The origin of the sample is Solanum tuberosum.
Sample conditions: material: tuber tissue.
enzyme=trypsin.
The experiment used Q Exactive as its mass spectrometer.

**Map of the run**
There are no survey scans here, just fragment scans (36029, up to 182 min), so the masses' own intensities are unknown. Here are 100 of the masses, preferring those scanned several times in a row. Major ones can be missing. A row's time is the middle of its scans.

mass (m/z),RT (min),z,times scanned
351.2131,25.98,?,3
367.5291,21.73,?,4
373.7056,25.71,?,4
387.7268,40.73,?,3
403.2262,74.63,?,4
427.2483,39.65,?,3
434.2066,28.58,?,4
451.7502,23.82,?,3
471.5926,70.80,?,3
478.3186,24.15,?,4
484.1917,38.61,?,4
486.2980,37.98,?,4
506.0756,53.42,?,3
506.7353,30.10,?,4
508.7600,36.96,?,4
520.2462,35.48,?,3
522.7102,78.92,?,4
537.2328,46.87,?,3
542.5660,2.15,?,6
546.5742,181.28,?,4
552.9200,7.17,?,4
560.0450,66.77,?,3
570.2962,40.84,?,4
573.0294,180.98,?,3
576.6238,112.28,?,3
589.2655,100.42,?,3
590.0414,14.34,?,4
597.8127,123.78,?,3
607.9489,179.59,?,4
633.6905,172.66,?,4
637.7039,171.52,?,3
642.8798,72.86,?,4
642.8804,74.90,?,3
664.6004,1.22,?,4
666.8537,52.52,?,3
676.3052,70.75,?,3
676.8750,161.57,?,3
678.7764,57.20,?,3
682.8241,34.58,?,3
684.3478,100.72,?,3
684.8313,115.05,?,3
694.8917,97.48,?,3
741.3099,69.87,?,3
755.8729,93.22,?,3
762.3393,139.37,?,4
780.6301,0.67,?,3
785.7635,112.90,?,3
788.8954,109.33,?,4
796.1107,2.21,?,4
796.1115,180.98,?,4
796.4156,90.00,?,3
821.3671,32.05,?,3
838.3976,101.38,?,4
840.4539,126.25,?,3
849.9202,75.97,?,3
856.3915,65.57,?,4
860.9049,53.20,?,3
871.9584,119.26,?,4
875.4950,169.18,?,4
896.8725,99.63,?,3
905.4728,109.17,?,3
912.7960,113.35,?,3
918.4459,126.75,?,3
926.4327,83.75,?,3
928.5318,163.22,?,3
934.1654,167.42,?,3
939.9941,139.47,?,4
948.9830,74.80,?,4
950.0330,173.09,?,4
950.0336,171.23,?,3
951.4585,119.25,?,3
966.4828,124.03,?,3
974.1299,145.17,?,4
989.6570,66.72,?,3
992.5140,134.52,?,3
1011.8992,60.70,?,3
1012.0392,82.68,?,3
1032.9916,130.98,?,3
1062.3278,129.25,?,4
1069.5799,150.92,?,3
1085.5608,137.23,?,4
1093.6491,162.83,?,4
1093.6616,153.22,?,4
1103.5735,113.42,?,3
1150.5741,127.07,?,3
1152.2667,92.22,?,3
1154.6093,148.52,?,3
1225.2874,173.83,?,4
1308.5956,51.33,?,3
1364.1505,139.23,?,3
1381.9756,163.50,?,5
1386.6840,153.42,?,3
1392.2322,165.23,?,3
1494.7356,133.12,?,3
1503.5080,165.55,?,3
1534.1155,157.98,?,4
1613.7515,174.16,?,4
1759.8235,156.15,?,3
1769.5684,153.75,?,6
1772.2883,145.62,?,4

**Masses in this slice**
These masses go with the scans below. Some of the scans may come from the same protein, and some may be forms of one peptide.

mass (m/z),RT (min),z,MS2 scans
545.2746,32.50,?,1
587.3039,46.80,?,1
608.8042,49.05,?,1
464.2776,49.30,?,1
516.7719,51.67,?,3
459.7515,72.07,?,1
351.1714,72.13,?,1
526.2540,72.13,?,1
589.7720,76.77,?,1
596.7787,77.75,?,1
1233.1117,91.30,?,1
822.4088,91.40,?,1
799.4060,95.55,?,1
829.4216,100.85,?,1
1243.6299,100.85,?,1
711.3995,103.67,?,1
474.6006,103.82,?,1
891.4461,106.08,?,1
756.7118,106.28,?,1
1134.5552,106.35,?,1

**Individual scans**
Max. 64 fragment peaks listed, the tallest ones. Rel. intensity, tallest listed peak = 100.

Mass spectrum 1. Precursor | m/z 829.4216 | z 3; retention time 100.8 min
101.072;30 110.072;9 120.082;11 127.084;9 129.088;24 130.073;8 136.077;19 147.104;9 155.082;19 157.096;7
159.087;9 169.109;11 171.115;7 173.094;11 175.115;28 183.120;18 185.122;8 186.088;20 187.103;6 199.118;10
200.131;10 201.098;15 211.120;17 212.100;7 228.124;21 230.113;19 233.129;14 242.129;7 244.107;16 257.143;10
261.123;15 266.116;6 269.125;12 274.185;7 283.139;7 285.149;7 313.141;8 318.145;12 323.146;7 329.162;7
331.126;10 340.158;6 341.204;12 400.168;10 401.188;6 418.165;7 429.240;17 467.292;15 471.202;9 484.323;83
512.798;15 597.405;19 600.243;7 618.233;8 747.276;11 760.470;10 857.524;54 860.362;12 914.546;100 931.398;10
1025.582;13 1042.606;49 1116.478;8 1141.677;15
Assignment: AGDSSAEELANATQVQGPYLPIVR
ID confidence: 99%
Close rivals: -
Peak assignments:
101.072;30(a2) 110.072;9(unassigned) 120.082;11(unassigned) 127.084;9(unassigned) 129.088;24(unassigned) 130.073;8(unassigned) 136.077;19(Imm-Y) 147.104;9(unassigned) 155.082;19(int(GP)) 157.096;7(unassigned)
159.087;9(unassigned) 169.109;11(unassigned) 171.115;7(unassigned) 173.094;11(unassigned) 175.115;28(unassigned) 183.120;18(unassigned) 185.122;8(unassigned) 186.088;20(int(AN)) 187.103;6(unassigned) 199.118;10(unassigned)
200.131;10(unassigned) 201.098;15(unassigned) 211.120;17(unassigned) 212.100;7(unassigned) 228.124;21(unassigned) 230.113;19(int(TQ)) 233.129;14(int(PY-CO)) 242.129;7(unassigned) 244.107;16(unassigned) 257.143;10(unassigned)
261.123;15(int(PY)) 266.116;6(unassigned) 269.125;12(unassigned) 274.185;7(y2) 283.139;7(int(QGP)) 285.149;7(unassigned) 313.141;8(unassigned) 318.145;12(int(GPY)) 323.146;7(unassigned) 329.162;7(unassigned)
331.126;10(b4) 340.158;6(unassigned) 341.204;12(unassigned) 400.168;10(unassigned) 401.188;6(unassigned) 418.165;7(unassigned) 429.240;17(unassigned) 467.292;15(y4-NH3) 471.202;9(unassigned) 484.323;83(y4)
512.798;15(unassigned) 597.405;19(y5) 600.243;7(unassigned) 618.233;8(b7) 747.276;11(b8) 760.470;10(y6) 857.524;54(y7) 860.362;12(b9) 914.546;100(y8) 931.398;10(b10)
1025.582;13(y9-NH3) 1042.606;49(y9) 1116.478;8(b12) 1141.677;15(y10)

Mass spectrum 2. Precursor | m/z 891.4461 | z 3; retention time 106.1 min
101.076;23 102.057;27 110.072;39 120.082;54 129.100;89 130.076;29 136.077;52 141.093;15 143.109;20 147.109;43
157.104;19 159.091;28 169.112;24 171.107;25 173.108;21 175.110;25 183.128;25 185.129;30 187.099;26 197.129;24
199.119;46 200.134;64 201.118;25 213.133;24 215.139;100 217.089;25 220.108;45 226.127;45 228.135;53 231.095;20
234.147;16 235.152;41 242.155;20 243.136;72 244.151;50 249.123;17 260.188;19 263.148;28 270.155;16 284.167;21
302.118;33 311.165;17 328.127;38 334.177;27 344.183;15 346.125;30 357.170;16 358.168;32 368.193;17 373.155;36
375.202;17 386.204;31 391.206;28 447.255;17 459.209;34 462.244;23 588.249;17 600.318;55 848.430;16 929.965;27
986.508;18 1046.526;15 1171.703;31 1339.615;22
Assignment: LEDTELIYGIIVDKDMSHPQMPK
ID confidence: 90%
Close rivals: -
Peak assignments:
101.076;23(unassigned) 102.057;27(Imm-E) 110.072;39(Imm-H) 120.082;54(unassigned) 129.100;89(unassigned) 130.076;29(unassigned) 136.077;52(Imm-Y) 141.093;15(unassigned) 143.109;20(unassigned) 147.109;43(unassigned)
157.104;19(unassigned) 159.091;28(unassigned) 169.112;24(unassigned) 171.107;25(unassigned) 173.108;21(unassigned) 175.110;25(unassigned) 183.128;25(unassigned) 185.129;30(unassigned) 187.099;26(unassigned) 197.129;24(unassigned)
199.119;46(unassigned) 200.134;64(unassigned) 201.118;25(unassigned) 213.133;24(unassigned) 215.139;100(a2) 217.089;25(unassigned) 220.108;45(unassigned) 226.127;45(unassigned) 228.135;53(unassigned) 231.095;20(unassigned)
234.147;16(unassigned) 235.152;41(unassigned) 242.155;20(unassigned) 243.136;72(b2) 244.151;50(unassigned) 249.123;17(unassigned) 260.188;19(unassigned) 263.148;28(unassigned) 270.155;16(unassigned) 284.167;21(unassigned)
302.118;33(unassigned) 311.165;17(unassigned) 328.127;38(unassigned) 334.177;27(int(IYG)) 344.183;15(int(TEL)) 346.125;30(int(EDT)) 357.170;16(unassigned) 358.168;32(b3) 368.193;17(unassigned) 373.155;36(unassigned)
375.202;17(y3) 386.204;31(unassigned) 391.206;28(unassigned) 447.255;17(unassigned) 459.209;34(b4) 462.244;23(unassigned) 588.249;17(b5) 600.318;55(y5) 848.430;16(y15^2) 929.965;27(y16^2)
986.508;18(y17^2) 1046.526;15(unassigned) 1171.703;31(unassigned) 1339.615;22(unassigned)

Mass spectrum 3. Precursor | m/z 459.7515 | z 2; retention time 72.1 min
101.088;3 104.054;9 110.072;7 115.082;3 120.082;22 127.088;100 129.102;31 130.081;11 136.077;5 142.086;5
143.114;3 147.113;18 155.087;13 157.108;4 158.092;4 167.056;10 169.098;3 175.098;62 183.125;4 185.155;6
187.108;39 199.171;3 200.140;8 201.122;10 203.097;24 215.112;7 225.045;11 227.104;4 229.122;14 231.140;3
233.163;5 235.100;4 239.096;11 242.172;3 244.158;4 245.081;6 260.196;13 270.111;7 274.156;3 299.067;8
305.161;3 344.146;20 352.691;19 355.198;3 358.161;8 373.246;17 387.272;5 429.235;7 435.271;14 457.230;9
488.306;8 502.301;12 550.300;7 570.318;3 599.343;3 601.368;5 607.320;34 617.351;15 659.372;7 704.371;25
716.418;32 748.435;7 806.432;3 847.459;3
Assignment: AMVEDLLK
ID confidence: 90%
Close rivals: -
Peak assignments:
101.088;3(unassigned) 104.054;9(Imm-M) 110.072;7(unassigned) 115.082;3(unassigned) 120.082;22(unassigned) 127.088;100(unassigned) 129.102;31(y1-H2O) 130.081;11(unassigned) 136.077;5(unassigned) 142.086;5(unassigned)
143.114;3(unassigned) 147.113;18(y1) 155.087;13(unassigned) 157.108;4(unassigned) 158.092;4(unassigned) 167.056;10(unassigned) 169.098;3(unassigned) 175.098;62(unassigned) 183.125;4(unassigned) 185.155;6(unassigned)
187.108;39(unassigned) 199.171;3(unassigned) 200.140;8(unassigned) 201.122;10(unassigned) 203.097;24(unassigned) 215.112;7(unassigned) 225.045;11(unassigned) 227.104;4(unassigned) 229.122;14(unassigned) 231.140;3(unassigned)
233.163;5(unassigned) 235.100;4(unassigned) 239.096;11(unassigned) 242.172;3(unassigned) 244.158;4(unassigned) 245.081;6(unassigned) 260.196;13(y2) 270.111;7(unassigned) 274.156;3(a3) 299.067;8(unassigned)
305.161;3(unassigned) 344.146;20(unassigned) 352.691;19(unassigned) 355.198;3(unassigned) 358.161;8(unassigned) 373.246;17(unassigned) 387.272;5(unassigned) 429.235;7(unassigned) 435.271;14(unassigned) 457.230;9(unassigned)
488.306;8(y4) 502.301;12(unassigned) 550.300;7(unassigned) 570.318;3(unassigned) 599.343;3(y5-H2O) 601.368;5(unassigned) 607.320;34(unassigned) 617.351;15(y5) 659.372;7(unassigned) 704.371;25(unassigned)
716.418;32(y6) 748.435;7(unassigned) 806.432;3(unassigned) 847.459;3(y7)

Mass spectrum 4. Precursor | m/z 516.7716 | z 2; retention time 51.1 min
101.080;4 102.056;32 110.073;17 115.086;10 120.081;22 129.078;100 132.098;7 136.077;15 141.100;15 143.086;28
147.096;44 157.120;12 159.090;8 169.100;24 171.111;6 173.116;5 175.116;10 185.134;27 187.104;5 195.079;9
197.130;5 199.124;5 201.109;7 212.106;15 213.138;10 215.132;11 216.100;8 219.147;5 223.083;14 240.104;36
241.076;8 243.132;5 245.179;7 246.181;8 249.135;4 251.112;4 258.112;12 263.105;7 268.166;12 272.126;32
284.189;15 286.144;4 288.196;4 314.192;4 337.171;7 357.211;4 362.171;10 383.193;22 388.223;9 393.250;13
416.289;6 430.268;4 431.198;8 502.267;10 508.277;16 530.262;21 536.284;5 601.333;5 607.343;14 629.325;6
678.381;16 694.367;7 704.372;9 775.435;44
Assignment: EQPAVDFVK
ID confidence: 99%
Close rivals: -
Peak assignments:
101.080;4(unassigned) 102.056;32(a1) 110.073;17(unassigned) 115.086;10(unassigned) 120.081;22(Imm-F) 129.078;100(unassigned) 132.098;7(unassigned) 136.077;15(unassigned) 141.100;15(unassigned) 143.086;28(unassigned)
147.096;44(unassigned) 157.120;12(unassigned) 159.090;8(unassigned) 169.100;24(unassigned) 171.111;6(unassigned) 173.116;5(unassigned) 175.116;10(unassigned) 185.134;27(unassigned) 187.104;5(unassigned) 195.079;9(unassigned)
197.130;5(unassigned) 199.124;5(unassigned) 201.109;7(unassigned) 212.106;15(unassigned) 213.138;10(unassigned) 215.132;11(unassigned) 216.100;8(unassigned) 219.147;5(unassigned) 223.083;14(unassigned) 240.104;36(unassigned)
241.076;8(unassigned) 243.132;5(unassigned) 245.179;7(unassigned) 246.181;8(y2) 249.135;4(unassigned) 251.112;4(unassigned) 258.112;12(unassigned) 263.105;7(unassigned) 268.166;12(int(PAV)) 272.126;32(unassigned)
284.189;15(unassigned) 286.144;4(unassigned) 288.196;4(unassigned) 314.192;4(unassigned) 337.171;7(unassigned) 357.211;4(unassigned) 362.171;10(int(VDF)) 383.193;22(int(PAVD)) 388.223;9(y7^2) 393.250;13(y3)
416.289;6(unassigned) 430.268;4(unassigned) 431.198;8(unassigned) 502.267;10(unassigned) 508.277;16(y4) 530.262;21(int(PAVDF)) 536.284;5(unassigned) 601.333;5(unassigned) 607.343;14(y5) 629.325;6(int(PAVDFV))
678.381;16(y6) 694.367;7(unassigned) 704.372;9(unassigned) 775.435;44(y7)

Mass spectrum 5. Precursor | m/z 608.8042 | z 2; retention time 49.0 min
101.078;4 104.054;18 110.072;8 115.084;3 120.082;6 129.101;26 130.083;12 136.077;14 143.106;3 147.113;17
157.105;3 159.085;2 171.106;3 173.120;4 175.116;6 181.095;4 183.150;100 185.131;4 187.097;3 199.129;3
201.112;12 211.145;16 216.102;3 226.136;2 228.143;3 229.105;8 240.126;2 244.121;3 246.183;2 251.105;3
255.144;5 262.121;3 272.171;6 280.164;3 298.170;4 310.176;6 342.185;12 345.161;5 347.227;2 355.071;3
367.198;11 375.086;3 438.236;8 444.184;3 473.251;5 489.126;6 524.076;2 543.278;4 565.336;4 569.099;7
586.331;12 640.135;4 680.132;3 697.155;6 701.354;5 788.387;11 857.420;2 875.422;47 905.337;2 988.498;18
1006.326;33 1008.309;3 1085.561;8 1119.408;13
Assignment: MPISSDLSNPR
ID confidence: 99%
Close rivals: -
Peak assignments:
101.078;4(unassigned) 104.054;18(Imm-M) 110.072;8(unassigned) 115.084;3(unassigned) 120.082;6(unassigned) 129.101;26(unassigned) 130.083;12(unassigned) 136.077;14(unassigned) 143.106;3(unassigned) 147.113;17(unassigned)
157.105;3(unassigned) 159.085;2(unassigned) 171.106;3(unassigned) 173.120;4(unassigned) 175.116;6(y1) 181.095;4(unassigned) 183.150;100(unassigned) 185.131;4(unassigned) 187.097;3(unassigned) 199.129;3(unassigned)
201.112;12(unassigned) 211.145;16(unassigned) 216.102;3(unassigned) 226.136;2(unassigned) 228.143;3(unassigned) 229.105;8(b2) 240.126;2(unassigned) 244.121;3(unassigned) 246.183;2(unassigned) 251.105;3(unassigned)
255.144;5(y2-NH3) 262.121;3(unassigned) 272.171;6(y2) 280.164;3(unassigned) 298.170;4(unassigned) 310.176;6(unassigned) 342.185;12(b3) 345.161;5(unassigned) 347.227;2(unassigned) 355.071;3(unassigned)
367.198;11(unassigned) 375.086;3(unassigned) 438.236;8(unassigned) 444.184;3(unassigned) 473.251;5(y4) 489.126;6(unassigned) 524.076;2(unassigned) 543.278;4(y10^2) 565.336;4(unassigned) 569.099;7(unassigned)
586.331;12(y5) 640.135;4(unassigned) 680.132;3(unassigned) 697.155;6(unassigned) 701.354;5(y6) 788.387;11(y7) 857.420;2(y8-H2O) 875.422;47(y8) 905.337;2(unassigned) 988.498;18(y9)
1006.326;33(unassigned) 1008.309;3(unassigned) 1085.561;8(y10) 1119.408;13(unassigned)

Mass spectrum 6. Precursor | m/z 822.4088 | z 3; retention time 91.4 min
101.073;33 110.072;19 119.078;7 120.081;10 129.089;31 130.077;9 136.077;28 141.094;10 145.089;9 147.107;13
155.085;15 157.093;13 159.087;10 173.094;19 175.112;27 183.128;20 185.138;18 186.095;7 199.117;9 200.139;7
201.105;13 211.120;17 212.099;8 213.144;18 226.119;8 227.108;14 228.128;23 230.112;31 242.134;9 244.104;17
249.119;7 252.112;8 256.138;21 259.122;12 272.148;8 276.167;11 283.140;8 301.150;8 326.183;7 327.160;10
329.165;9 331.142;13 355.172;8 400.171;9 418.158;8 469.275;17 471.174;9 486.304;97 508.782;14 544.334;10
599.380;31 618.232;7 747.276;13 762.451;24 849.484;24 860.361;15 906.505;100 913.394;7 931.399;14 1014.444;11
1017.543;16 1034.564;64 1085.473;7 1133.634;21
Assignment: AGDSSAEELATATQVQGSYLPITR
ID confidence: 99%
Close rivals: -
Peak assignments:
101.073;33(a2) 110.072;19(unassigned) 119.078;7(unassigned) 120.081;10(unassigned) 129.089;31(unassigned) 130.077;9(unassigned) 136.077;28(Imm-Y) 141.094;10(unassigned) 145.089;9(unassigned) 147.107;13(unassigned)
155.085;15(unassigned) 157.093;13(unassigned) 159.087;10(unassigned) 173.094;19(int(AT)) 175.112;27(unassigned) 183.128;20(unassigned) 185.138;18(unassigned) 186.095;7(unassigned) 199.117;9(unassigned) 200.139;7(unassigned)
201.105;13(unassigned) 211.120;17(unassigned) 212.099;8(unassigned) 213.144;18(unassigned) 226.119;8(unassigned) 227.108;14(unassigned) 228.128;23(unassigned) 230.112;31(int(TQ)) 242.134;9(unassigned) 244.104;17(unassigned)
249.119;7(unassigned) 252.112;8(unassigned) 256.138;21(unassigned) 259.122;12(unassigned) 272.148;8(unassigned) 276.167;11(y2) 283.140;8(int(ATQ-H2O)) 301.150;8(int(ATQ)) 326.183;7(unassigned) 327.160;10(unassigned)
329.165;9(unassigned) 331.142;13(unassigned) 355.172;8(unassigned) 400.171;9(unassigned) 418.158;8(b5) 469.275;17(y4-NH3) 471.174;9(unassigned) 486.304;97(y4) 508.782;14(y9-H2O^2) 544.334;10(unassigned)
599.380;31(y5) 618.232;7(b7) 747.276;13(b8) 762.451;24(y6) 849.484;24(y7) 860.361;15(b9) 906.505;100(y8) 913.394;7(b10-H2O) 931.399;14(b10) 1014.444;11(b11-H2O)
1017.543;16(y9-NH3) 1034.564;64(y9) 1085.473;7(b12-H2O) 1133.634;21(y10)

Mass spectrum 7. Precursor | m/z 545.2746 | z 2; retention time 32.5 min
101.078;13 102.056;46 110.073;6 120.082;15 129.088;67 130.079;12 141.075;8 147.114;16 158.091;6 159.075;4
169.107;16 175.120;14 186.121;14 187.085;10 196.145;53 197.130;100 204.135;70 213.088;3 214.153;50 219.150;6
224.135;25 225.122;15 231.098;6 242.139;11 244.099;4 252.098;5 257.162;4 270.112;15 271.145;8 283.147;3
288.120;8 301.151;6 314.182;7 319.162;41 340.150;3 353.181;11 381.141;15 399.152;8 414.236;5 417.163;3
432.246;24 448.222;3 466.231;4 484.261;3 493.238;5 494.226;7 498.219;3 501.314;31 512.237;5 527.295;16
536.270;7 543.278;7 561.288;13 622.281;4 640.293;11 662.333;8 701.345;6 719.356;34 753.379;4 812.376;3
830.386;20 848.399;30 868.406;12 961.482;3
Assignment: QIEGTELDGK
ID confidence: 99%
Close rivals: -
Peak assignments:
101.078;13(unassigned) 102.056;46(Imm-E) 110.073;6(unassigned) 120.082;15(unassigned) 129.088;67(unassigned) 130.079;12(unassigned) 141.075;8(unassigned) 147.114;16(y1) 158.091;6(unassigned) 159.075;4(int(GT))
169.107;16(unassigned) 175.120;14(unassigned) 186.121;14(unassigned) 187.085;10(unassigned) 196.145;53(unassigned) 197.130;100(unassigned) 204.135;70(y2) 213.088;3(int(TE-H2O)) 214.153;50(a2) 219.150;6(unassigned)
224.135;25(unassigned) 225.122;15(b2-NH3) 231.098;6(int(TE)) 242.139;11(unassigned) 244.099;4(unassigned) 252.098;5(unassigned) 257.162;4(unassigned) 270.112;15(unassigned) 271.145;8(unassigned) 283.147;3(unassigned)
288.120;8(int(EGT)) 301.151;6(y3-H2O) 314.182;7(unassigned) 319.162;41(y3) 340.150;3(unassigned) 353.181;11(b3-H2O) 381.141;15(unassigned) 399.152;8(unassigned) 414.236;5(y4-H2O) 417.163;3(int(EGTE))
432.246;24(y4) 448.222;3(unassigned) 466.231;4(unassigned) 484.261;3(unassigned) 493.238;5(unassigned) 494.226;7(unassigned) 498.219;3(unassigned) 501.314;31(unassigned) 512.237;5(b5-NH3) 527.295;16(unassigned)
536.270;7(prec-H2O^2) 543.278;7(y5-H2O) 561.288;13(y5) 622.281;4(unassigned) 640.293;11(b6-H2O) 662.333;8(y6) 701.345;6(y7-H2O) 719.356;34(y7) 753.379;4(b7-H2O) 812.376;3(unassigned)
830.386;20(y8-H2O) 848.399;30(y8) 868.406;12(b8-H2O) 961.482;3(y9)

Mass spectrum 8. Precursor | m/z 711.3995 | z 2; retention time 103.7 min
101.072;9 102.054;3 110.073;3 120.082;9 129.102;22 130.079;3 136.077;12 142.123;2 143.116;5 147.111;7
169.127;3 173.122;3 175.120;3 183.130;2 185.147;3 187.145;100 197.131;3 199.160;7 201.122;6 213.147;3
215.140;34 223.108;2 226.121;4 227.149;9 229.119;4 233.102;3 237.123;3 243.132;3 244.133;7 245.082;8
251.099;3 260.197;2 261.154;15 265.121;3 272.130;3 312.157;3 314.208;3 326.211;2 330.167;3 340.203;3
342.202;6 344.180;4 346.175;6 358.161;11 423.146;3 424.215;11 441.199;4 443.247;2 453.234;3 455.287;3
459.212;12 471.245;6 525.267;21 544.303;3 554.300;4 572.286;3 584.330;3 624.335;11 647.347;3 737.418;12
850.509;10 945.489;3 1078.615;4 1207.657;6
Assignment: TLEDIILVTYNK
ID confidence: 99%
Close rivals: -
Peak assignments:
101.072;9(unassigned) 102.054;3(Imm-E) 110.073;3(unassigned) 120.082;9(unassigned) 129.102;22(y1-H2O) 130.079;3(unassigned) 136.077;12(Imm-Y) 142.123;2(unassigned) 143.116;5(unassigned) 147.111;7(y1)
169.127;3(unassigned) 173.122;3(unassigned) 175.120;3(unassigned) 183.130;2(unassigned) 185.147;3(unassigned) 187.145;100(a2) 197.131;3(b2-H2O) 199.160;7(unassigned) 201.122;6(int(VT)) 213.147;3(unassigned)
215.140;34(b2) 223.108;2(unassigned) 226.121;4(unassigned) 227.149;9(unassigned) 229.119;4(int(DI)) 233.102;3(unassigned) 237.123;3(unassigned) 243.132;3(int(LE)) 244.133;7(y2-NH3) 245.082;8(unassigned)
251.099;3(unassigned) 260.197;2(unassigned) 261.154;15(y2) 265.121;3(unassigned) 272.130;3(unassigned) 312.157;3(unassigned) 314.208;3(int(LVT)) 326.211;2(unassigned) 330.167;3(unassigned) 340.203;3(unassigned)
342.202;6(int(DII)) 344.180;4(b3) 346.175;6(unassigned) 358.161;11(int(LED)) 423.146;3(unassigned) 424.215;11(y3) 441.199;4(b4-H2O) 443.247;2(unassigned) 453.234;3(unassigned) 455.287;3(int(DIIL))
459.212;12(b4) 471.245;6(int(LEDI)) 525.267;21(y4) 544.303;3(unassigned) 554.300;4(unassigned) 572.286;3(b5) 584.330;3(unassigned) 624.335;11(y5) 647.347;3(unassigned) 737.418;12(y6)
850.509;10(y7) 945.489;3(unassigned) 1078.615;4(y9) 1207.657;6(y10)

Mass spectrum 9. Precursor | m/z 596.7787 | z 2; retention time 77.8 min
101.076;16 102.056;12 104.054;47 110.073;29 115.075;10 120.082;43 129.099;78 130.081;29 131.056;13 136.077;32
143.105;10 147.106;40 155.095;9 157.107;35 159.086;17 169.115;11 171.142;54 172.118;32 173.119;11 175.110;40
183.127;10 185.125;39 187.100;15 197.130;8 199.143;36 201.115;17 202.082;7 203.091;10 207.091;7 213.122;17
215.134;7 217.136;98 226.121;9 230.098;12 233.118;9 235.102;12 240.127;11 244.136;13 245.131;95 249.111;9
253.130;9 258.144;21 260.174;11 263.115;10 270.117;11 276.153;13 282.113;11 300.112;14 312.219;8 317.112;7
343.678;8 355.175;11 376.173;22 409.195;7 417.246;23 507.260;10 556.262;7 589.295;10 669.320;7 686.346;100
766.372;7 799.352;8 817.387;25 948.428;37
Assignment: MLMMPGDIER
ID confidence: 99%
Close rivals: -
Peak assignments:
101.076;16(unassigned) 102.056;12(Imm-E) 104.054;47(Imm-M) 110.073;29(unassigned) 115.075;10(unassigned) 120.082;43(unassigned) 129.099;78(unassigned) 130.081;29(unassigned) 131.056;13(unassigned) 136.077;32(unassigned)
143.105;10(unassigned) 147.106;40(unassigned) 155.095;9(unassigned) 157.107;35(y1-H2O) 159.086;17(unassigned) 169.115;11(unassigned) 171.142;54(unassigned) 172.118;32(unassigned) 173.119;11(unassigned) 175.110;40(unassigned)
183.127;10(unassigned) 185.125;39(unassigned) 187.100;15(unassigned) 197.130;8(unassigned) 199.143;36(unassigned) 201.115;17(unassigned) 202.082;7(unassigned) 203.091;10(unassigned) 207.091;7(unassigned) 213.122;17(unassigned)
215.134;7(unassigned) 217.136;98(a2) 226.121;9(unassigned) 230.098;12(unassigned) 233.118;9(unassigned) 235.102;12(unassigned) 240.127;11(unassigned) 244.136;13(unassigned) 245.131;95(b2) 249.111;9(unassigned)
253.130;9(unassigned) 258.144;21(unassigned) 260.174;11(unassigned) 263.115;10(unassigned) 270.117;11(unassigned) 276.153;13(unassigned) 282.113;11(unassigned) 300.112;14(unassigned) 312.219;8(unassigned) 317.112;7(unassigned)
343.678;8(y6^2) 355.175;11(unassigned) 376.173;22(b3) 409.195;7(y7^2) 417.246;23(y3) 507.260;10(unassigned) 556.262;7(unassigned) 589.295;10(y5) 669.320;7(y6-NH3) 686.346;100(y6)
766.372;7(unassigned) 799.352;8(unassigned) 817.387;25(y7) 948.428;37(y8)

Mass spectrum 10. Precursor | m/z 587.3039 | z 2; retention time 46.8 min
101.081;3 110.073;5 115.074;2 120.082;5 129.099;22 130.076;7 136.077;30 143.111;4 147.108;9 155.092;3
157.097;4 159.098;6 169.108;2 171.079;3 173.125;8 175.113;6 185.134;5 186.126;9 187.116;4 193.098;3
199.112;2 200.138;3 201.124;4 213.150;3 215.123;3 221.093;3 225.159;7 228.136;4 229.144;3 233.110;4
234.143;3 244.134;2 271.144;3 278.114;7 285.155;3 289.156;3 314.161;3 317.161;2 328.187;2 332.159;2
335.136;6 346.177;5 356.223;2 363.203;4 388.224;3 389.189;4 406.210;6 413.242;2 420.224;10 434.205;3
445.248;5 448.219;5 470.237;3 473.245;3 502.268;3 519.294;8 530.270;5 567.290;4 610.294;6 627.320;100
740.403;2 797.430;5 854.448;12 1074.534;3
Assignment: VGYGGIPGPSGGR
ID confidence: 99%
Close rivals: -
Peak assignments:
101.081;3(unassigned) 110.073;5(unassigned) 115.074;2(unassigned) 120.082;5(unassigned) 129.099;22(unassigned) 130.076;7(unassigned) 136.077;30(Imm-Y) 143.111;4(unassigned) 147.108;9(unassigned) 155.092;3(unassigned)
157.097;4(b2) 159.098;6(unassigned) 169.108;2(unassigned) 171.079;3(unassigned) 173.125;8(unassigned) 175.113;6(unassigned) 185.134;5(unassigned) 186.126;9(unassigned) 187.116;4(unassigned) 193.098;3(int(GY-CO))
199.112;2(unassigned) 200.138;3(unassigned) 201.124;4(unassigned) 213.150;3(unassigned) 215.123;3(unassigned) 221.093;3(int(GY)) 225.159;7(unassigned) 228.136;4(int(GGI)) 229.144;3(unassigned) 233.110;4(unassigned)
234.143;3(unassigned) 244.134;2(unassigned) 271.144;3(unassigned) 278.114;7(int(GYG)) 285.155;3(unassigned) 289.156;3(y3) 314.161;3(y7^2) 317.161;2(unassigned) 328.187;2(unassigned) 332.159;2(unassigned)
335.136;6(int(GYGG)) 346.177;5(unassigned) 356.223;2(unassigned) 363.203;4(unassigned) 388.224;3(unassigned) 389.189;4(unassigned) 406.210;6(a5) 413.242;2(unassigned) 420.224;10(unassigned) 434.205;3(b5)
445.248;5(unassigned) 448.219;5(unassigned) 470.237;3(unassigned) 473.245;3(y5) 502.268;3(unassigned) 519.294;8(unassigned) 530.270;5(y6) 567.290;4(unassigned) 610.294;6(y7-NH3) 627.320;100(y7)
740.403;2(y8) 797.430;5(y9) 854.448;12(y10) 1074.534;3(y12)

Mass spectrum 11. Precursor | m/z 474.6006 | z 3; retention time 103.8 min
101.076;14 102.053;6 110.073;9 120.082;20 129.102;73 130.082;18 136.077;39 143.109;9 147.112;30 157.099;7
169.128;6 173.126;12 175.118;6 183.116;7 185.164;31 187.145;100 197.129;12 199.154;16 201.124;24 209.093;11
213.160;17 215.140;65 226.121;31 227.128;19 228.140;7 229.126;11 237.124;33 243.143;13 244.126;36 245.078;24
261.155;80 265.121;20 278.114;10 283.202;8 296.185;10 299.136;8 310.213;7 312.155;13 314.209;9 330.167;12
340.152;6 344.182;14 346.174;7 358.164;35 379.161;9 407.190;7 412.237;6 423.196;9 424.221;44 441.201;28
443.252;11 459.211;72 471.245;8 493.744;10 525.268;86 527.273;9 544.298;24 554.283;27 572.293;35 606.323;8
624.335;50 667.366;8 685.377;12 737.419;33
The same neutral mass as scan 8, at another charge and at about the same time. Recurring here: that scan's b4, b5, y1, y2, y3, y4, y5 and y6.
Assignment: TLEDIILVTYNK
ID confidence: 99%
Close rivals: -
Peak assignments:
101.076;14(unassigned) 102.053;6(unassigned) 110.073;9(unassigned) 120.082;20(unassigned) 129.102;73(y1-H2O) 130.082;18(unassigned) 136.077;39(Imm-Y) 143.109;9(unassigned) 147.112;30(y1) 157.099;7(unassigned)
169.128;6(unassigned) 173.126;12(unassigned) 175.118;6(unassigned) 183.116;7(unassigned) 185.164;31(int(LV-CO)) 187.145;100(a2) 197.129;12(b2-H2O) 199.154;16(unassigned) 201.124;24(int(VT)) 209.093;11(unassigned)
213.160;17(int(LV)) 215.140;65(b2) 226.121;31(unassigned) 227.128;19(unassigned) 228.140;7(unassigned) 229.126;11(unassigned) 237.124;33(int(TY-CO)) 243.143;13(y2-H2O) 244.126;36(y2-NH3) 245.078;24(int(ED))
261.155;80(y2) 265.121;20(int(TY)) 278.114;10(int(YN)) 283.202;8(unassigned) 296.185;10(unassigned) 299.136;8(unassigned) 310.213;7(unassigned) 312.155;13(unassigned) 314.209;9(int(LVT)) 330.167;12(unassigned)
340.152;6(int(LED-H2O)) 344.182;14(b3) 346.174;7(unassigned) 358.164;35(int(LED)) 379.161;9(int(TYN)) 407.190;7(y3-NH3) 412.237;6(unassigned) 423.196;9(unassigned) 424.221;44(y3) 441.201;28(b4-H2O)
443.252;11(unassigned) 459.211;72(b4) 471.245;8(int(LEDI)) 493.744;10(unassigned) 525.268;86(y4) 527.273;9(unassigned) 544.298;24(a5) 554.283;27(b5-H2O) 572.293;35(b5) 606.323;8(y5-H2O)
624.335;50(y5) 667.366;8(b6-H2O) 685.377;12(b6) 737.419;33(y6)

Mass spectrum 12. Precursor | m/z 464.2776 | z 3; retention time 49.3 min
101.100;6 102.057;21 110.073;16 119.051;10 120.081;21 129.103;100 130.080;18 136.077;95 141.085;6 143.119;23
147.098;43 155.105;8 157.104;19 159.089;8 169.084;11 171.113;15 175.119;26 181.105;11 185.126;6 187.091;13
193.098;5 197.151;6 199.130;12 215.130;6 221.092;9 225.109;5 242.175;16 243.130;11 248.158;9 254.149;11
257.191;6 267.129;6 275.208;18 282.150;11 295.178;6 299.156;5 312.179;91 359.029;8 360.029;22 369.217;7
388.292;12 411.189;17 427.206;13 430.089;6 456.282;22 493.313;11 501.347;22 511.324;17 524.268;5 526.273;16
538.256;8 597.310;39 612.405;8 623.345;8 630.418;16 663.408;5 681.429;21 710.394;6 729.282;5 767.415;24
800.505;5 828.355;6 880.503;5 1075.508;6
Assignment: KLAPTIGIAVDHR
ID confidence: 99%
Close rivals: -
Peak assignments:
101.100;6(unassigned) 102.057;21(unassigned) 110.073;16(Imm-H) 119.051;10(unassigned) 120.081;21(unassigned) 129.103;100(unassigned) 130.080;18(unassigned) 136.077;95(unassigned) 141.085;6(unassigned) 143.119;23(unassigned)
147.098;43(unassigned) 155.105;8(unassigned) 157.104;19(unassigned) 159.089;8(unassigned) 169.084;11(unassigned) 171.113;15(unassigned) 175.119;26(y1) 181.105;11(unassigned) 185.126;6(unassigned) 187.091;13(unassigned)
193.098;5(unassigned) 197.151;6(unassigned) 199.130;12(unassigned) 215.130;6(unassigned) 221.092;9(unassigned) 225.109;5(unassigned) 242.175;16(unassigned) 243.130;11(unassigned) 248.158;9(unassigned) 254.149;11(unassigned)
257.191;6(unassigned) 267.129;6(unassigned) 275.208;18(unassigned) 282.150;11(unassigned) 295.178;6(unassigned) 299.156;5(y5^2) 312.179;91(y2) 359.029;8(unassigned) 360.029;22(unassigned) 369.217;7(unassigned)
388.292;12(unassigned) 411.189;17(unassigned) 427.206;13(y3) 430.089;6(unassigned) 456.282;22(unassigned) 493.313;11(b5-H2O) 501.347;22(unassigned) 511.324;17(b5) 524.268;5(unassigned) 526.273;16(y4)
538.256;8(unassigned) 597.310;39(y5) 612.405;8(unassigned) 623.345;8(y12-NH3^2) 630.418;16(unassigned) 663.408;5(unassigned) 681.429;21(b7) 710.394;6(y6) 729.282;5(unassigned) 767.415;24(y7)
800.505;5(unassigned) 828.355;6(unassigned) 880.503;5(y8) 1075.508;6(unassigned)

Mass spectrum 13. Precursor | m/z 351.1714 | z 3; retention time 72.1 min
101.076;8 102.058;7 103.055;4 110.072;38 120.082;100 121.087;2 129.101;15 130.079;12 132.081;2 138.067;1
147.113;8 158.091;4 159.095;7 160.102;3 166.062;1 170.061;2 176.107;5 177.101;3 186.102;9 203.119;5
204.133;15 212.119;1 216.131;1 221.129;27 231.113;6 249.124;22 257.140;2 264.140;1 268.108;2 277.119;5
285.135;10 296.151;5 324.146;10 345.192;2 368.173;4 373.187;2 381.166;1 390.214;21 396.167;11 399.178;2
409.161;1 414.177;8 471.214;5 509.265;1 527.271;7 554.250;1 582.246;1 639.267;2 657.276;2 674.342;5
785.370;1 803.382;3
Assignment: TFEFHWGK
ID confidence: 99%
Close rivals: -
Peak assignments:
101.076;8(unassigned) 102.058;7(unassigned) 103.055;4(unassigned) 110.072;38(Imm-H) 120.082;100(Imm-F) 121.087;2(Imm-F M+1) 129.101;15(y1-H2O) 130.079;12(unassigned) 132.081;2(unassigned) 138.067;1(unassigned)
147.113;8(y1) 158.091;4(unassigned) 159.095;7(Imm-W) 160.102;3(unassigned) 166.062;1(unassigned) 170.061;2(unassigned) 176.107;5(unassigned) 177.101;3(unassigned) 186.102;9(unassigned) 203.119;5(unassigned)
204.133;15(y2) 212.119;1(unassigned) 216.131;1(unassigned) 221.129;27(a2) 231.113;6(b2-H2O) 249.124;22(b2) 257.140;2(int(FH-CO)) 264.140;1(y4^2) 268.108;2(unassigned) 277.119;5(int(FE))
285.135;10(int(FH)) 296.151;5(int(HW-CO)) 324.146;10(int(HW)) 345.192;2(unassigned) 368.173;4(unassigned) 373.187;2(y3-NH3) 381.166;1(int(HWG)) 390.214;21(y3) 396.167;11(int(EFH-H2O)) 399.178;2(unassigned)
409.161;1(unassigned) 414.177;8(int(EFH)) 471.214;5(int(FHW)) 509.265;1(y4-H2O) 527.271;7(y4) 554.250;1(unassigned) 582.246;1(unassigned) 639.267;2(unassigned) 657.276;2(unassigned) 674.342;5(y5)
785.370;1(y6-H2O) 803.382;3(y6)

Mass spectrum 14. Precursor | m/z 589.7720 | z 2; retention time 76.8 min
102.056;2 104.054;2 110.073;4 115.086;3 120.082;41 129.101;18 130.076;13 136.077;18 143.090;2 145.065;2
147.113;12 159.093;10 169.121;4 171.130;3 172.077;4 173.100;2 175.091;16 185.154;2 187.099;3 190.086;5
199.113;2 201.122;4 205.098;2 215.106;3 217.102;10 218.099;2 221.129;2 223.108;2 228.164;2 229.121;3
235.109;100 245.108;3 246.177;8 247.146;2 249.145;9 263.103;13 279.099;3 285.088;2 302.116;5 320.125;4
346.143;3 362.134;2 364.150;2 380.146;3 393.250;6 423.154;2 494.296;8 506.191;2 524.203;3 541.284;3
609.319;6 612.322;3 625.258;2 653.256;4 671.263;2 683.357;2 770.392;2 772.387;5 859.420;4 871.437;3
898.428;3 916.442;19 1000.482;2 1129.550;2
Assignment: DFGSYDTFVK
ID confidence: 99%
Close rivals: -
Peak assignments:
102.056;2(unassigned) 104.054;2(unassigned) 110.073;4(unassigned) 115.086;3(unassigned) 120.082;41(Imm-F) 129.101;18(y1-H2O) 130.076;13(unassigned) 136.077;18(Imm-Y) 143.090;2(unassigned) 145.065;2(unassigned)
147.113;12(y1) 159.093;10(unassigned) 169.121;4(unassigned) 171.130;3(unassigned) 172.077;4(unassigned) 173.100;2(unassigned) 175.091;16(unassigned) 185.154;2(unassigned) 187.099;3(unassigned) 190.086;5(unassigned)
199.113;2(unassigned) 201.122;4(unassigned) 205.098;2(int(FG)) 215.106;3(unassigned) 217.102;10(unassigned) 218.099;2(unassigned) 221.129;2(unassigned) 223.108;2(unassigned) 228.164;2(unassigned) 229.121;3(unassigned)
235.109;100(a2) 245.108;3(unassigned) 246.177;8(y2) 247.146;2(int(FV)) 249.145;9(unassigned) 263.103;13(b2) 279.099;3(int(YD)) 285.088;2(unassigned) 302.116;5(b3-H2O) 320.125;4(b3)
346.143;3(int(DTF-H2O)) 362.134;2(int(YDT-H2O)) 364.150;2(int(DTF)) 380.146;3(int(YDT)) 393.250;6(y3) 423.154;2(int(GSYD)) 494.296;8(y4) 506.191;2(unassigned) 524.203;3(unassigned) 541.284;3(unassigned)
609.319;6(y5) 612.322;3(unassigned) 625.258;2(unassigned) 653.256;4(unassigned) 671.263;2(unassigned) 683.357;2(unassigned) 770.392;2(unassigned) 772.387;5(y6) 859.420;4(y7) 871.437;3(unassigned)
898.428;3(y8-H2O) 916.442;19(y8) 1000.482;2(unassigned) 1129.550;2(unassigned)

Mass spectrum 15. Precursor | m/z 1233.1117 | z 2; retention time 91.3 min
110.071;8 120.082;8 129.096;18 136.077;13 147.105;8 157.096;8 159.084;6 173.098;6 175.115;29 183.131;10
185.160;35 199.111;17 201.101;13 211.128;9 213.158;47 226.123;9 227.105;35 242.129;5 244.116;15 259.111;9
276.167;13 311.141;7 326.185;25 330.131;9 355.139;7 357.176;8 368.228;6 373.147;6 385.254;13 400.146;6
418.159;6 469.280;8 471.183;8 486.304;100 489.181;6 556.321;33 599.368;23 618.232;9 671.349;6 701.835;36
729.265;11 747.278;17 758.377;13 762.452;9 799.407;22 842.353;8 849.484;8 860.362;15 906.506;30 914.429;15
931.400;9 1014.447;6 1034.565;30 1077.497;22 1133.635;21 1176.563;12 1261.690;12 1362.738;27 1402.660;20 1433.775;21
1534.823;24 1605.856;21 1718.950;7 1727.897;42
The same neutral mass as scan 6, at another charge and at about the same time. The peaks in common include that scan's b10, y2, y4, y6, y7, y8, y9 and y10.
Assignment: AGDSSAEELATATQVQGSYLPITR
ID confidence: 99%
Close rivals: -
Peak assignments:
110.071;8(unassigned) 120.082;8(unassigned) 129.096;18(unassigned) 136.077;13(Imm-Y) 147.105;8(unassigned) 157.096;8(unassigned) 159.084;6(unassigned) 173.098;6(unassigned) 175.115;29(unassigned) 183.131;10(unassigned)
185.160;35(unassigned) 199.111;17(unassigned) 201.101;13(unassigned) 211.128;9(unassigned) 213.158;47(unassigned) 226.123;9(unassigned) 227.105;35(unassigned) 242.129;5(unassigned) 244.116;15(unassigned) 259.111;9(unassigned)
276.167;13(y2) 311.141;7(unassigned) 326.185;25(unassigned) 330.131;9(int(AEE)) 355.139;7(unassigned) 357.176;8(unassigned) 368.228;6(unassigned) 373.147;6(unassigned) 385.254;13(unassigned) 400.146;6(b5-H2O)
418.159;6(b5) 469.280;8(y4-NH3) 471.183;8(b6-H2O) 486.304;100(y4) 489.181;6(unassigned) 556.321;33(unassigned) 599.368;23(unassigned) 618.232;9(b7) 671.349;6(unassigned) 701.835;36(unassigned)
729.265;11(b8-H2O) 747.278;17(b8) 758.377;13(unassigned) 762.452;9(y6) 799.407;22(unassigned) 842.353;8(b9-H2O) 849.484;8(y7) 860.362;15(b9) 906.506;30(y8) 914.429;15(unassigned)
931.400;9(b10) 1014.447;6(b11-H2O) 1034.565;30(y9) 1077.497;22(unassigned) 1133.635;21(y10) 1176.563;12(unassigned) 1261.690;12(y11) 1362.738;27(y12) 1402.660;20(unassigned) 1433.775;21(y13)
1534.823;24(y14) 1605.856;21(y15) 1718.950;7(y16) 1727.897;42(unassigned)

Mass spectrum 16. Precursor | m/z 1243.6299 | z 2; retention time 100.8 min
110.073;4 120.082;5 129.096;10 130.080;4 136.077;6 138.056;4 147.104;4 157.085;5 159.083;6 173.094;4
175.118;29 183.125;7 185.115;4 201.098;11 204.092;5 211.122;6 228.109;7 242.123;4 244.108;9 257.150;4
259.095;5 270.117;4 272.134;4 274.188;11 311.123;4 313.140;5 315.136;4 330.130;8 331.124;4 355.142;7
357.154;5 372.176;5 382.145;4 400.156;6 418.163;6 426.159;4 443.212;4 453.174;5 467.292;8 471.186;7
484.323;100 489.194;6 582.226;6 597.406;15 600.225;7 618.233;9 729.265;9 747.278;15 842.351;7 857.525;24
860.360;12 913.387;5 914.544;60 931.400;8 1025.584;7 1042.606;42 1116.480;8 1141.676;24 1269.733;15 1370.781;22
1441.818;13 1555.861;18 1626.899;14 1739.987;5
Same neutral mass as scan 1, in a different charge state and at about the same time. Shared peaks include that scan's b12, y2, y4, y5, y7, y8, y9 and y10.
Assignment: AGDSSAEELANATQVQGPYLPIVR
ID confidence: 99%
Close rivals: -
Peak assignments:
110.073;4(unassigned) 120.082;5(unassigned) 129.096;10(unassigned) 130.080;4(unassigned) 136.077;6(Imm-Y) 138.056;4(unassigned) 147.104;4(unassigned) 157.085;5(unassigned) 159.083;6(unassigned) 173.094;4(int(AT))
175.118;29(y1) 183.125;7(unassigned) 185.115;4(unassigned) 201.098;11(unassigned) 204.092;5(unassigned) 211.122;6(unassigned) 228.109;7(unassigned) 242.123;4(unassigned) 244.108;9(unassigned) 257.150;4(unassigned)
259.095;5(int(EE)) 270.117;4(unassigned) 272.134;4(unassigned) 274.188;11(y2) 311.123;4(unassigned) 313.140;5(unassigned) 315.136;4(unassigned) 330.130;8(int(AEE)) 331.124;4(b4) 355.142;7(unassigned)
357.154;5(unassigned) 372.176;5(int(EEL)) 382.145;4(unassigned) 400.156;6(unassigned) 418.163;6(b5) 426.159;4(unassigned) 443.212;4(int(AEEL)) 453.174;5(unassigned) 467.292;8(y4-NH3) 471.186;7(b6-H2O)
484.323;100(y4) 489.194;6(b6) 582.226;6(unassigned) 597.406;15(y5) 600.225;7(b7-H2O) 618.233;9(b7) 729.265;9(b8-H2O) 747.278;15(b8) 842.351;7(b9-H2O) 857.525;24(y7)
860.360;12(b9) 913.387;5(b10-H2O) 914.544;60(y8) 931.400;8(b10) 1025.584;7(y9-NH3) 1042.606;42(y9) 1116.480;8(b12) 1141.676;24(y10) 1269.733;15(y11) 1370.781;22(y12)
1441.818;13(y13) 1555.861;18(y14) 1626.899;14(y15) 1739.987;5(y16)

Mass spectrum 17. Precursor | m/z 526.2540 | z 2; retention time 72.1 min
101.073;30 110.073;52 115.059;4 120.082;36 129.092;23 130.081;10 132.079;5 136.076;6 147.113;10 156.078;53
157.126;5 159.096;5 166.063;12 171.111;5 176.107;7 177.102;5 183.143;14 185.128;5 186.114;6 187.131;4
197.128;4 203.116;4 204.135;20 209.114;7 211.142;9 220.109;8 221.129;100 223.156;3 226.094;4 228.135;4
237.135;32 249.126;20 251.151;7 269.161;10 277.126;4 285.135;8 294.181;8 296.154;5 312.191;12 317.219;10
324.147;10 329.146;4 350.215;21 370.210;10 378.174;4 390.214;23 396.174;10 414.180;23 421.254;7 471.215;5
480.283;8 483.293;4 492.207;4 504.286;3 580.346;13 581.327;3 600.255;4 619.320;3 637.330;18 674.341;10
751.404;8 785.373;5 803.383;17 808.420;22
Same neutral mass as scan 13, in a different charge state and at about the same time. Shared peaks include scan 13's b2, y1, y2, y3, y5 and y6.
Assignment: TFEFHWGK
ID confidence: 98%
Close rivals: -
Peak assignments:
101.073;30(unassigned) 110.073;52(Imm-H) 115.059;4(unassigned) 120.082;36(Imm-F) 129.092;23(unassigned) 130.081;10(unassigned) 132.079;5(unassigned) 136.076;6(unassigned) 147.113;10(y1) 156.078;53(unassigned)
157.126;5(unassigned) 159.096;5(unassigned) 166.063;12(unassigned) 171.111;5(unassigned) 176.107;7(unassigned) 177.102;5(unassigned) 183.143;14(unassigned) 185.128;5(unassigned) 186.114;6(unassigned) 187.131;4(unassigned)
197.128;4(unassigned) 203.116;4(unassigned) 204.135;20(y2) 209.114;7(unassigned) 211.142;9(unassigned) 220.109;8(unassigned) 221.129;100(a2) 223.156;3(unassigned) 226.094;4(unassigned) 228.135;4(unassigned)
237.135;32(unassigned) 249.126;20(b2) 251.151;7(unassigned) 269.161;10(unassigned) 277.126;4(unassigned) 285.135;8(unassigned) 294.181;8(unassigned) 296.154;5(unassigned) 312.191;12(unassigned) 317.219;10(unassigned)
324.147;10(unassigned) 329.146;4(unassigned) 350.215;21(unassigned) 370.210;10(unassigned) 378.174;4(unassigned) 390.214;23(y3) 396.174;10(unassigned) 414.180;23(int(EFH)) 421.254;7(unassigned) 471.215;5(int(FHW))
480.283;8(unassigned) 483.293;4(unassigned) 492.207;4(unassigned) 504.286;3(unassigned) 580.346;13(unassigned) 581.327;3(unassigned) 600.255;4(int(EFHW)) 619.320;3(unassigned) 637.330;18(unassigned) 674.341;10(y5)
751.404;8(unassigned) 785.373;5(y6-H2O) 803.383;17(y6) 808.420;22(unassigned)
Likely co-fragmented peptide: GALGGDVYLGK [z=2] - y3 317.219, y4 480.283, y7 751.404, y8 808.420

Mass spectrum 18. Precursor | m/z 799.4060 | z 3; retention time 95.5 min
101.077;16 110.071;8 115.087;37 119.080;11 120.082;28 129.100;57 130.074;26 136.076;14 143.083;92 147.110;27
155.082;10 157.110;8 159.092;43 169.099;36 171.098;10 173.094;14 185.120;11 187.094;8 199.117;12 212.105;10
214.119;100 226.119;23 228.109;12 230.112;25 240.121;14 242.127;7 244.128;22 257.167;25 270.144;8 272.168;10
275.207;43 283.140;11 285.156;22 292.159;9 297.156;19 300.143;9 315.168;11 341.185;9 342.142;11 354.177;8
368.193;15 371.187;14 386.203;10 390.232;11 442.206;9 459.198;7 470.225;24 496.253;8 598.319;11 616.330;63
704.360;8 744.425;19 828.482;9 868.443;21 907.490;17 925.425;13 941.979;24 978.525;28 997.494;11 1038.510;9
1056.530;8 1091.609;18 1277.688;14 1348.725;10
Assignment: AAAATQFGSGWAWLAYKPEDKK
ID confidence: 99%
Close rivals: -
Peak assignments:
101.077;16(unassigned) 110.071;8(unassigned) 115.087;37(a2) 119.080;11(unassigned) 120.082;28(Imm-F) 129.100;57(unassigned) 130.074;26(unassigned) 136.076;14(Imm-Y) 143.083;92(b2) 147.110;27(unassigned)
155.082;10(unassigned) 157.110;8(unassigned) 159.092;43(Imm-W) 169.099;36(unassigned) 171.098;10(unassigned) 173.094;14(unassigned) 185.120;11(unassigned) 187.094;8(unassigned) 199.117;12(unassigned) 212.105;10(unassigned)
214.119;100(b3) 226.119;23(unassigned) 228.109;12(unassigned) 230.112;25(int(TQ)) 240.121;14(unassigned) 242.127;7(unassigned) 244.128;22(int(DK)) 257.167;25(unassigned) 270.144;8(unassigned) 272.168;10(unassigned)
275.207;43(y2) 283.140;11(unassigned) 285.156;22(b4) 292.159;9(unassigned) 297.156;19(unassigned) 300.143;9(unassigned) 315.168;11(int(AAAT)) 341.185;9(unassigned) 342.142;11(unassigned) 354.177;8(unassigned)
368.193;15(b5-H2O) 371.187;14(unassigned) 386.203;10(b5) 390.232;11(y3) 442.206;9(unassigned) 459.198;7(unassigned) 470.225;24(int(KPED)) 496.253;8(b6-H2O) 598.319;11(y5-H2O) 616.330;63(y5)
704.360;8(unassigned) 744.425;19(y6) 828.482;9(unassigned) 868.443;21(y15^2) 907.490;17(y7) 925.425;13(unassigned) 941.979;24(y16^2) 978.525;28(y8) 997.494;11(y17-NH3^2) 1038.510;9(unassigned)
1056.530;8(y18^2) 1091.609;18(y9) 1277.688;14(y10) 1348.725;10(y11)

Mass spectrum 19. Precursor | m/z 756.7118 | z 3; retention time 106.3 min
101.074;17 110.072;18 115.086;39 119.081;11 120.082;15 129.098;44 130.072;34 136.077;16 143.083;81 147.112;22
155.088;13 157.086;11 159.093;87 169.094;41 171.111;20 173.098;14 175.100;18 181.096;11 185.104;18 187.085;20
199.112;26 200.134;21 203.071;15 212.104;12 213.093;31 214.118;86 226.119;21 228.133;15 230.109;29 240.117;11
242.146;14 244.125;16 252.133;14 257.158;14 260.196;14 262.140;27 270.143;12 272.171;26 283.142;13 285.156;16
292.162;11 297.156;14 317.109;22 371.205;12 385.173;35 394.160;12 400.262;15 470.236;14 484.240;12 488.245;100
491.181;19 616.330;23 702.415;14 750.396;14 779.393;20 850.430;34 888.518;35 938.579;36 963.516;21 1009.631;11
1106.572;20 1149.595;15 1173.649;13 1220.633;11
Against scan 18, the neutral mass is about 128.08 Da lighter. Recurring here: scan 18's b2, b3 and b4. Moved by the same mass: scan 18's y6 to 616.330 (y5 here), y7 to 779.393 (y6 here), y8 to 850.430 (y7 here), y9 to 963.516 (y8 here), y10 to 1149.595 (y9 here).
Assignment: AAAATQFGSGWAWLAYKPEDK
ID confidence: 90%
Close rivals: -
Peak assignments:
101.074;17(unassigned) 110.072;18(unassigned) 115.086;39(a2) 119.081;11(unassigned) 120.082;15(Imm-F) 129.098;44(unassigned) 130.072;34(unassigned) 136.077;16(Imm-Y) 143.083;81(b2) 147.112;22(y1)
155.088;13(unassigned) 157.086;11(unassigned) 159.093;87(Imm-W) 169.094;41(unassigned) 171.111;20(unassigned) 173.098;14(unassigned) 175.100;18(unassigned) 181.096;11(unassigned) 185.104;18(unassigned) 187.085;20(unassigned)
199.112;26(unassigned) 200.134;21(unassigned) 203.071;15(unassigned) 212.104;12(unassigned) 213.093;31(unassigned) 214.118;86(b3) 226.119;21(unassigned) 228.133;15(unassigned) 230.109;29(unassigned) 240.117;11(unassigned)
242.146;14(unassigned) 244.125;16(unassigned) 252.133;14(unassigned) 257.158;14(unassigned) 260.196;14(unassigned) 262.140;27(y2) 270.143;12(unassigned) 272.171;26(unassigned) 283.142;13(unassigned) 285.156;16(b4)
292.162;11(unassigned) 297.156;14(unassigned) 317.109;22(unassigned) 371.205;12(unassigned) 385.173;35(unassigned) 394.160;12(unassigned) 400.262;15(unassigned) 470.236;14(unassigned) 484.240;12(unassigned) 488.245;100(unassigned)
491.181;19(unassigned) 616.330;23(y5) 702.415;14(unassigned) 750.396;14(unassigned) 779.393;20(y6) 850.430;34(y7) 888.518;35(unassigned) 938.579;36(unassigned) 963.516;21(y8) 1009.631;11(unassigned)
1106.572;20(unassigned) 1149.595;15(y9) 1173.649;13(unassigned) 1220.633;11(y10)

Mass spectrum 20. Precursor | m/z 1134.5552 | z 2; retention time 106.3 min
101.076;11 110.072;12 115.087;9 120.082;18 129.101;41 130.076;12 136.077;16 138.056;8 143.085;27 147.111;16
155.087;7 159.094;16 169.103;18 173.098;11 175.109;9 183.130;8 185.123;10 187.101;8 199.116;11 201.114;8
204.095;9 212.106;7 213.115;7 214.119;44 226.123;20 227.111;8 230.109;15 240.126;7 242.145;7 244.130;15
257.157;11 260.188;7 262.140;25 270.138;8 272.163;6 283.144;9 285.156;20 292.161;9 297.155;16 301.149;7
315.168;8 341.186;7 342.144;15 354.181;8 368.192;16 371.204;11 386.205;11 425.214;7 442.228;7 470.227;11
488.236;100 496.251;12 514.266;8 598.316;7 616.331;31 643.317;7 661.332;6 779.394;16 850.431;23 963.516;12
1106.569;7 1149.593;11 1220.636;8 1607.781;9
The same neutral mass as scan 19, in a different charge state and at about the same time. Shared peaks include that scan's y1, y2, y5, y6, y7, y8, y9 and y10.
Assignment: AAAATQFGSGWAWLAYKPEDK
ID confidence: 99%
Close rivals: -
Peak assignments:
101.076;11(unassigned) 110.072;12(unassigned) 115.087;9(a2) 120.082;18(Imm-F) 129.101;41(unassigned) 130.076;12(unassigned) 136.077;16(Imm-Y) 138.056;8(unassigned) 143.085;27(unassigned) 147.111;16(y1)
155.087;7(unassigned) 159.094;16(Imm-W) 169.103;18(unassigned) 173.098;11(unassigned) 175.109;9(unassigned) 183.130;8(unassigned) 185.123;10(unassigned) 187.101;8(unassigned) 199.116;11(unassigned) 201.114;8(unassigned)
204.095;9(unassigned) 212.106;7(unassigned) 213.115;7(unassigned) 214.119;44(b3) 226.123;20(unassigned) 227.111;8(unassigned) 230.109;15(unassigned) 240.126;7(unassigned) 242.145;7(unassigned) 244.130;15(y2-H2O)
257.157;11(unassigned) 260.188;7(unassigned) 262.140;25(y2) 270.138;8(unassigned) 272.163;6(unassigned) 283.144;9(unassigned) 285.156;20(b4) 292.161;9(unassigned) 297.155;16(unassigned) 301.149;7(int(ATQ))
315.168;8(int(AAAT)) 341.186;7(unassigned) 342.144;15(unassigned) 354.181;8(unassigned) 368.192;16(b5-H2O) 371.204;11(unassigned) 386.205;11(b5) 425.214;7(unassigned) 442.228;7(unassigned) 470.227;11(y4-H2O)
488.236;100(y4) 496.251;12(b6-H2O) 514.266;8(b6) 598.316;7(y5-H2O) 616.331;31(y5) 643.317;7(b7-H2O) 661.332;6(b7) 779.394;16(y6) 850.431;23(y7) 963.516;12(y8)
1106.569;7(unassigned) 1149.593;11(y9) 1220.636;8(y10) 1607.781;9(y14)

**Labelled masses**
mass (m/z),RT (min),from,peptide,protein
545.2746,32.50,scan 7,QIEGTELDGK,Superoxide dismutase (M1CMY9)
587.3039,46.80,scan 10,VGYGGIPGPSGGR,Uncharacterized protein (A0ABQ7W3A5)
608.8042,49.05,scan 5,MPISSDLSNPR,Rhamnose biosynthetic enzyme 1 (A0ABQ7WCK6)
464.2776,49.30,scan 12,KLAPTIGIAVDHR,60S ribosomal protein L13 (A0ABQ7U362)
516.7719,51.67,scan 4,EQPAVDFVK,60S ribosomal protein L13 (A0ABQ7U362)
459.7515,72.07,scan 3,AMVEDLLK,Rhamnose biosynthetic enzyme 1 (A0ABQ7WCK6)
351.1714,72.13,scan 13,TFEFHWGK,Superoxide dismutase (M1CMY9)
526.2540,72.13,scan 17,TFEFHWGK,Superoxide dismutase (M1CMY9)
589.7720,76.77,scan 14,DFGSYDTFVK,Superoxide dismutase (M1CMY9)
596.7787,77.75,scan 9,MLMMPGDIER,Rhamnose biosynthetic enzyme 1 (A0ABQ7WCK6)
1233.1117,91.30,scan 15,AGDSSAEELATATQVQGSYLPITR,60S ribosomal protein L13 (A0ABQ7U362)
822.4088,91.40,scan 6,AGDSSAEELATATQVQGSYLPITR,60S ribosomal protein L13 (A0ABQ7U362)
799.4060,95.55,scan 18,AAAATQFGSGWAWLAYKPEDKK,Superoxide dismutase (M1CMY9)
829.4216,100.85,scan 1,AGDSSAEELANATQVQGPYLPIVR,a variant or close relative of 60S ribosomal protein L13 (A0ABQ7U362)
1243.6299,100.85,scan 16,AGDSSAEELANATQVQGPYLPIVR,a variant or close relative of 60S ribosomal protein L13 (A0ABQ7U362)
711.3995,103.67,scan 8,TLEDIILVTYNK,Superoxide dismutase (M1CMY9)
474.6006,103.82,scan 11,TLEDIILVTYNK,Superoxide dismutase (M1CMY9)
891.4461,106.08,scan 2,LEDTELIYGIIVDKDMSHPQMPK,T-complex protein 1 subunit epsilon (A0ABQ7UQZ8)
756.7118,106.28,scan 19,AAAATQFGSGWAWLAYKPEDK,Superoxide dismutase (M1CMY9)
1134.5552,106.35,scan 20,AAAATQFGSGWAWLAYKPEDK,Superoxide dismutase (M1CMY9)

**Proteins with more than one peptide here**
- Scans 1, 4, 6, 12, 15 and 16: 4 peptides of 60S ribosomal protein L13 (KY290_034399, A0ABQ7U362) or of its close relatives.
- Scans 3, 5 and 9: 3 peptides of Rhamnose biosynthetic enzyme 1 (KY290_004722, A0ABQ7WCK6). These scans cover residues 339-348, 524-531 and 543-553 of its 674 residues.
- Scans 7, 8, 11, 13, 14, 17, 18, 19 and 20: 6 peptides of Superoxide dismutase (LOC102577566, M1CMY9). These scans cover residues 71-78, 90-111, 153-162 and 166-187 of its 252 residues.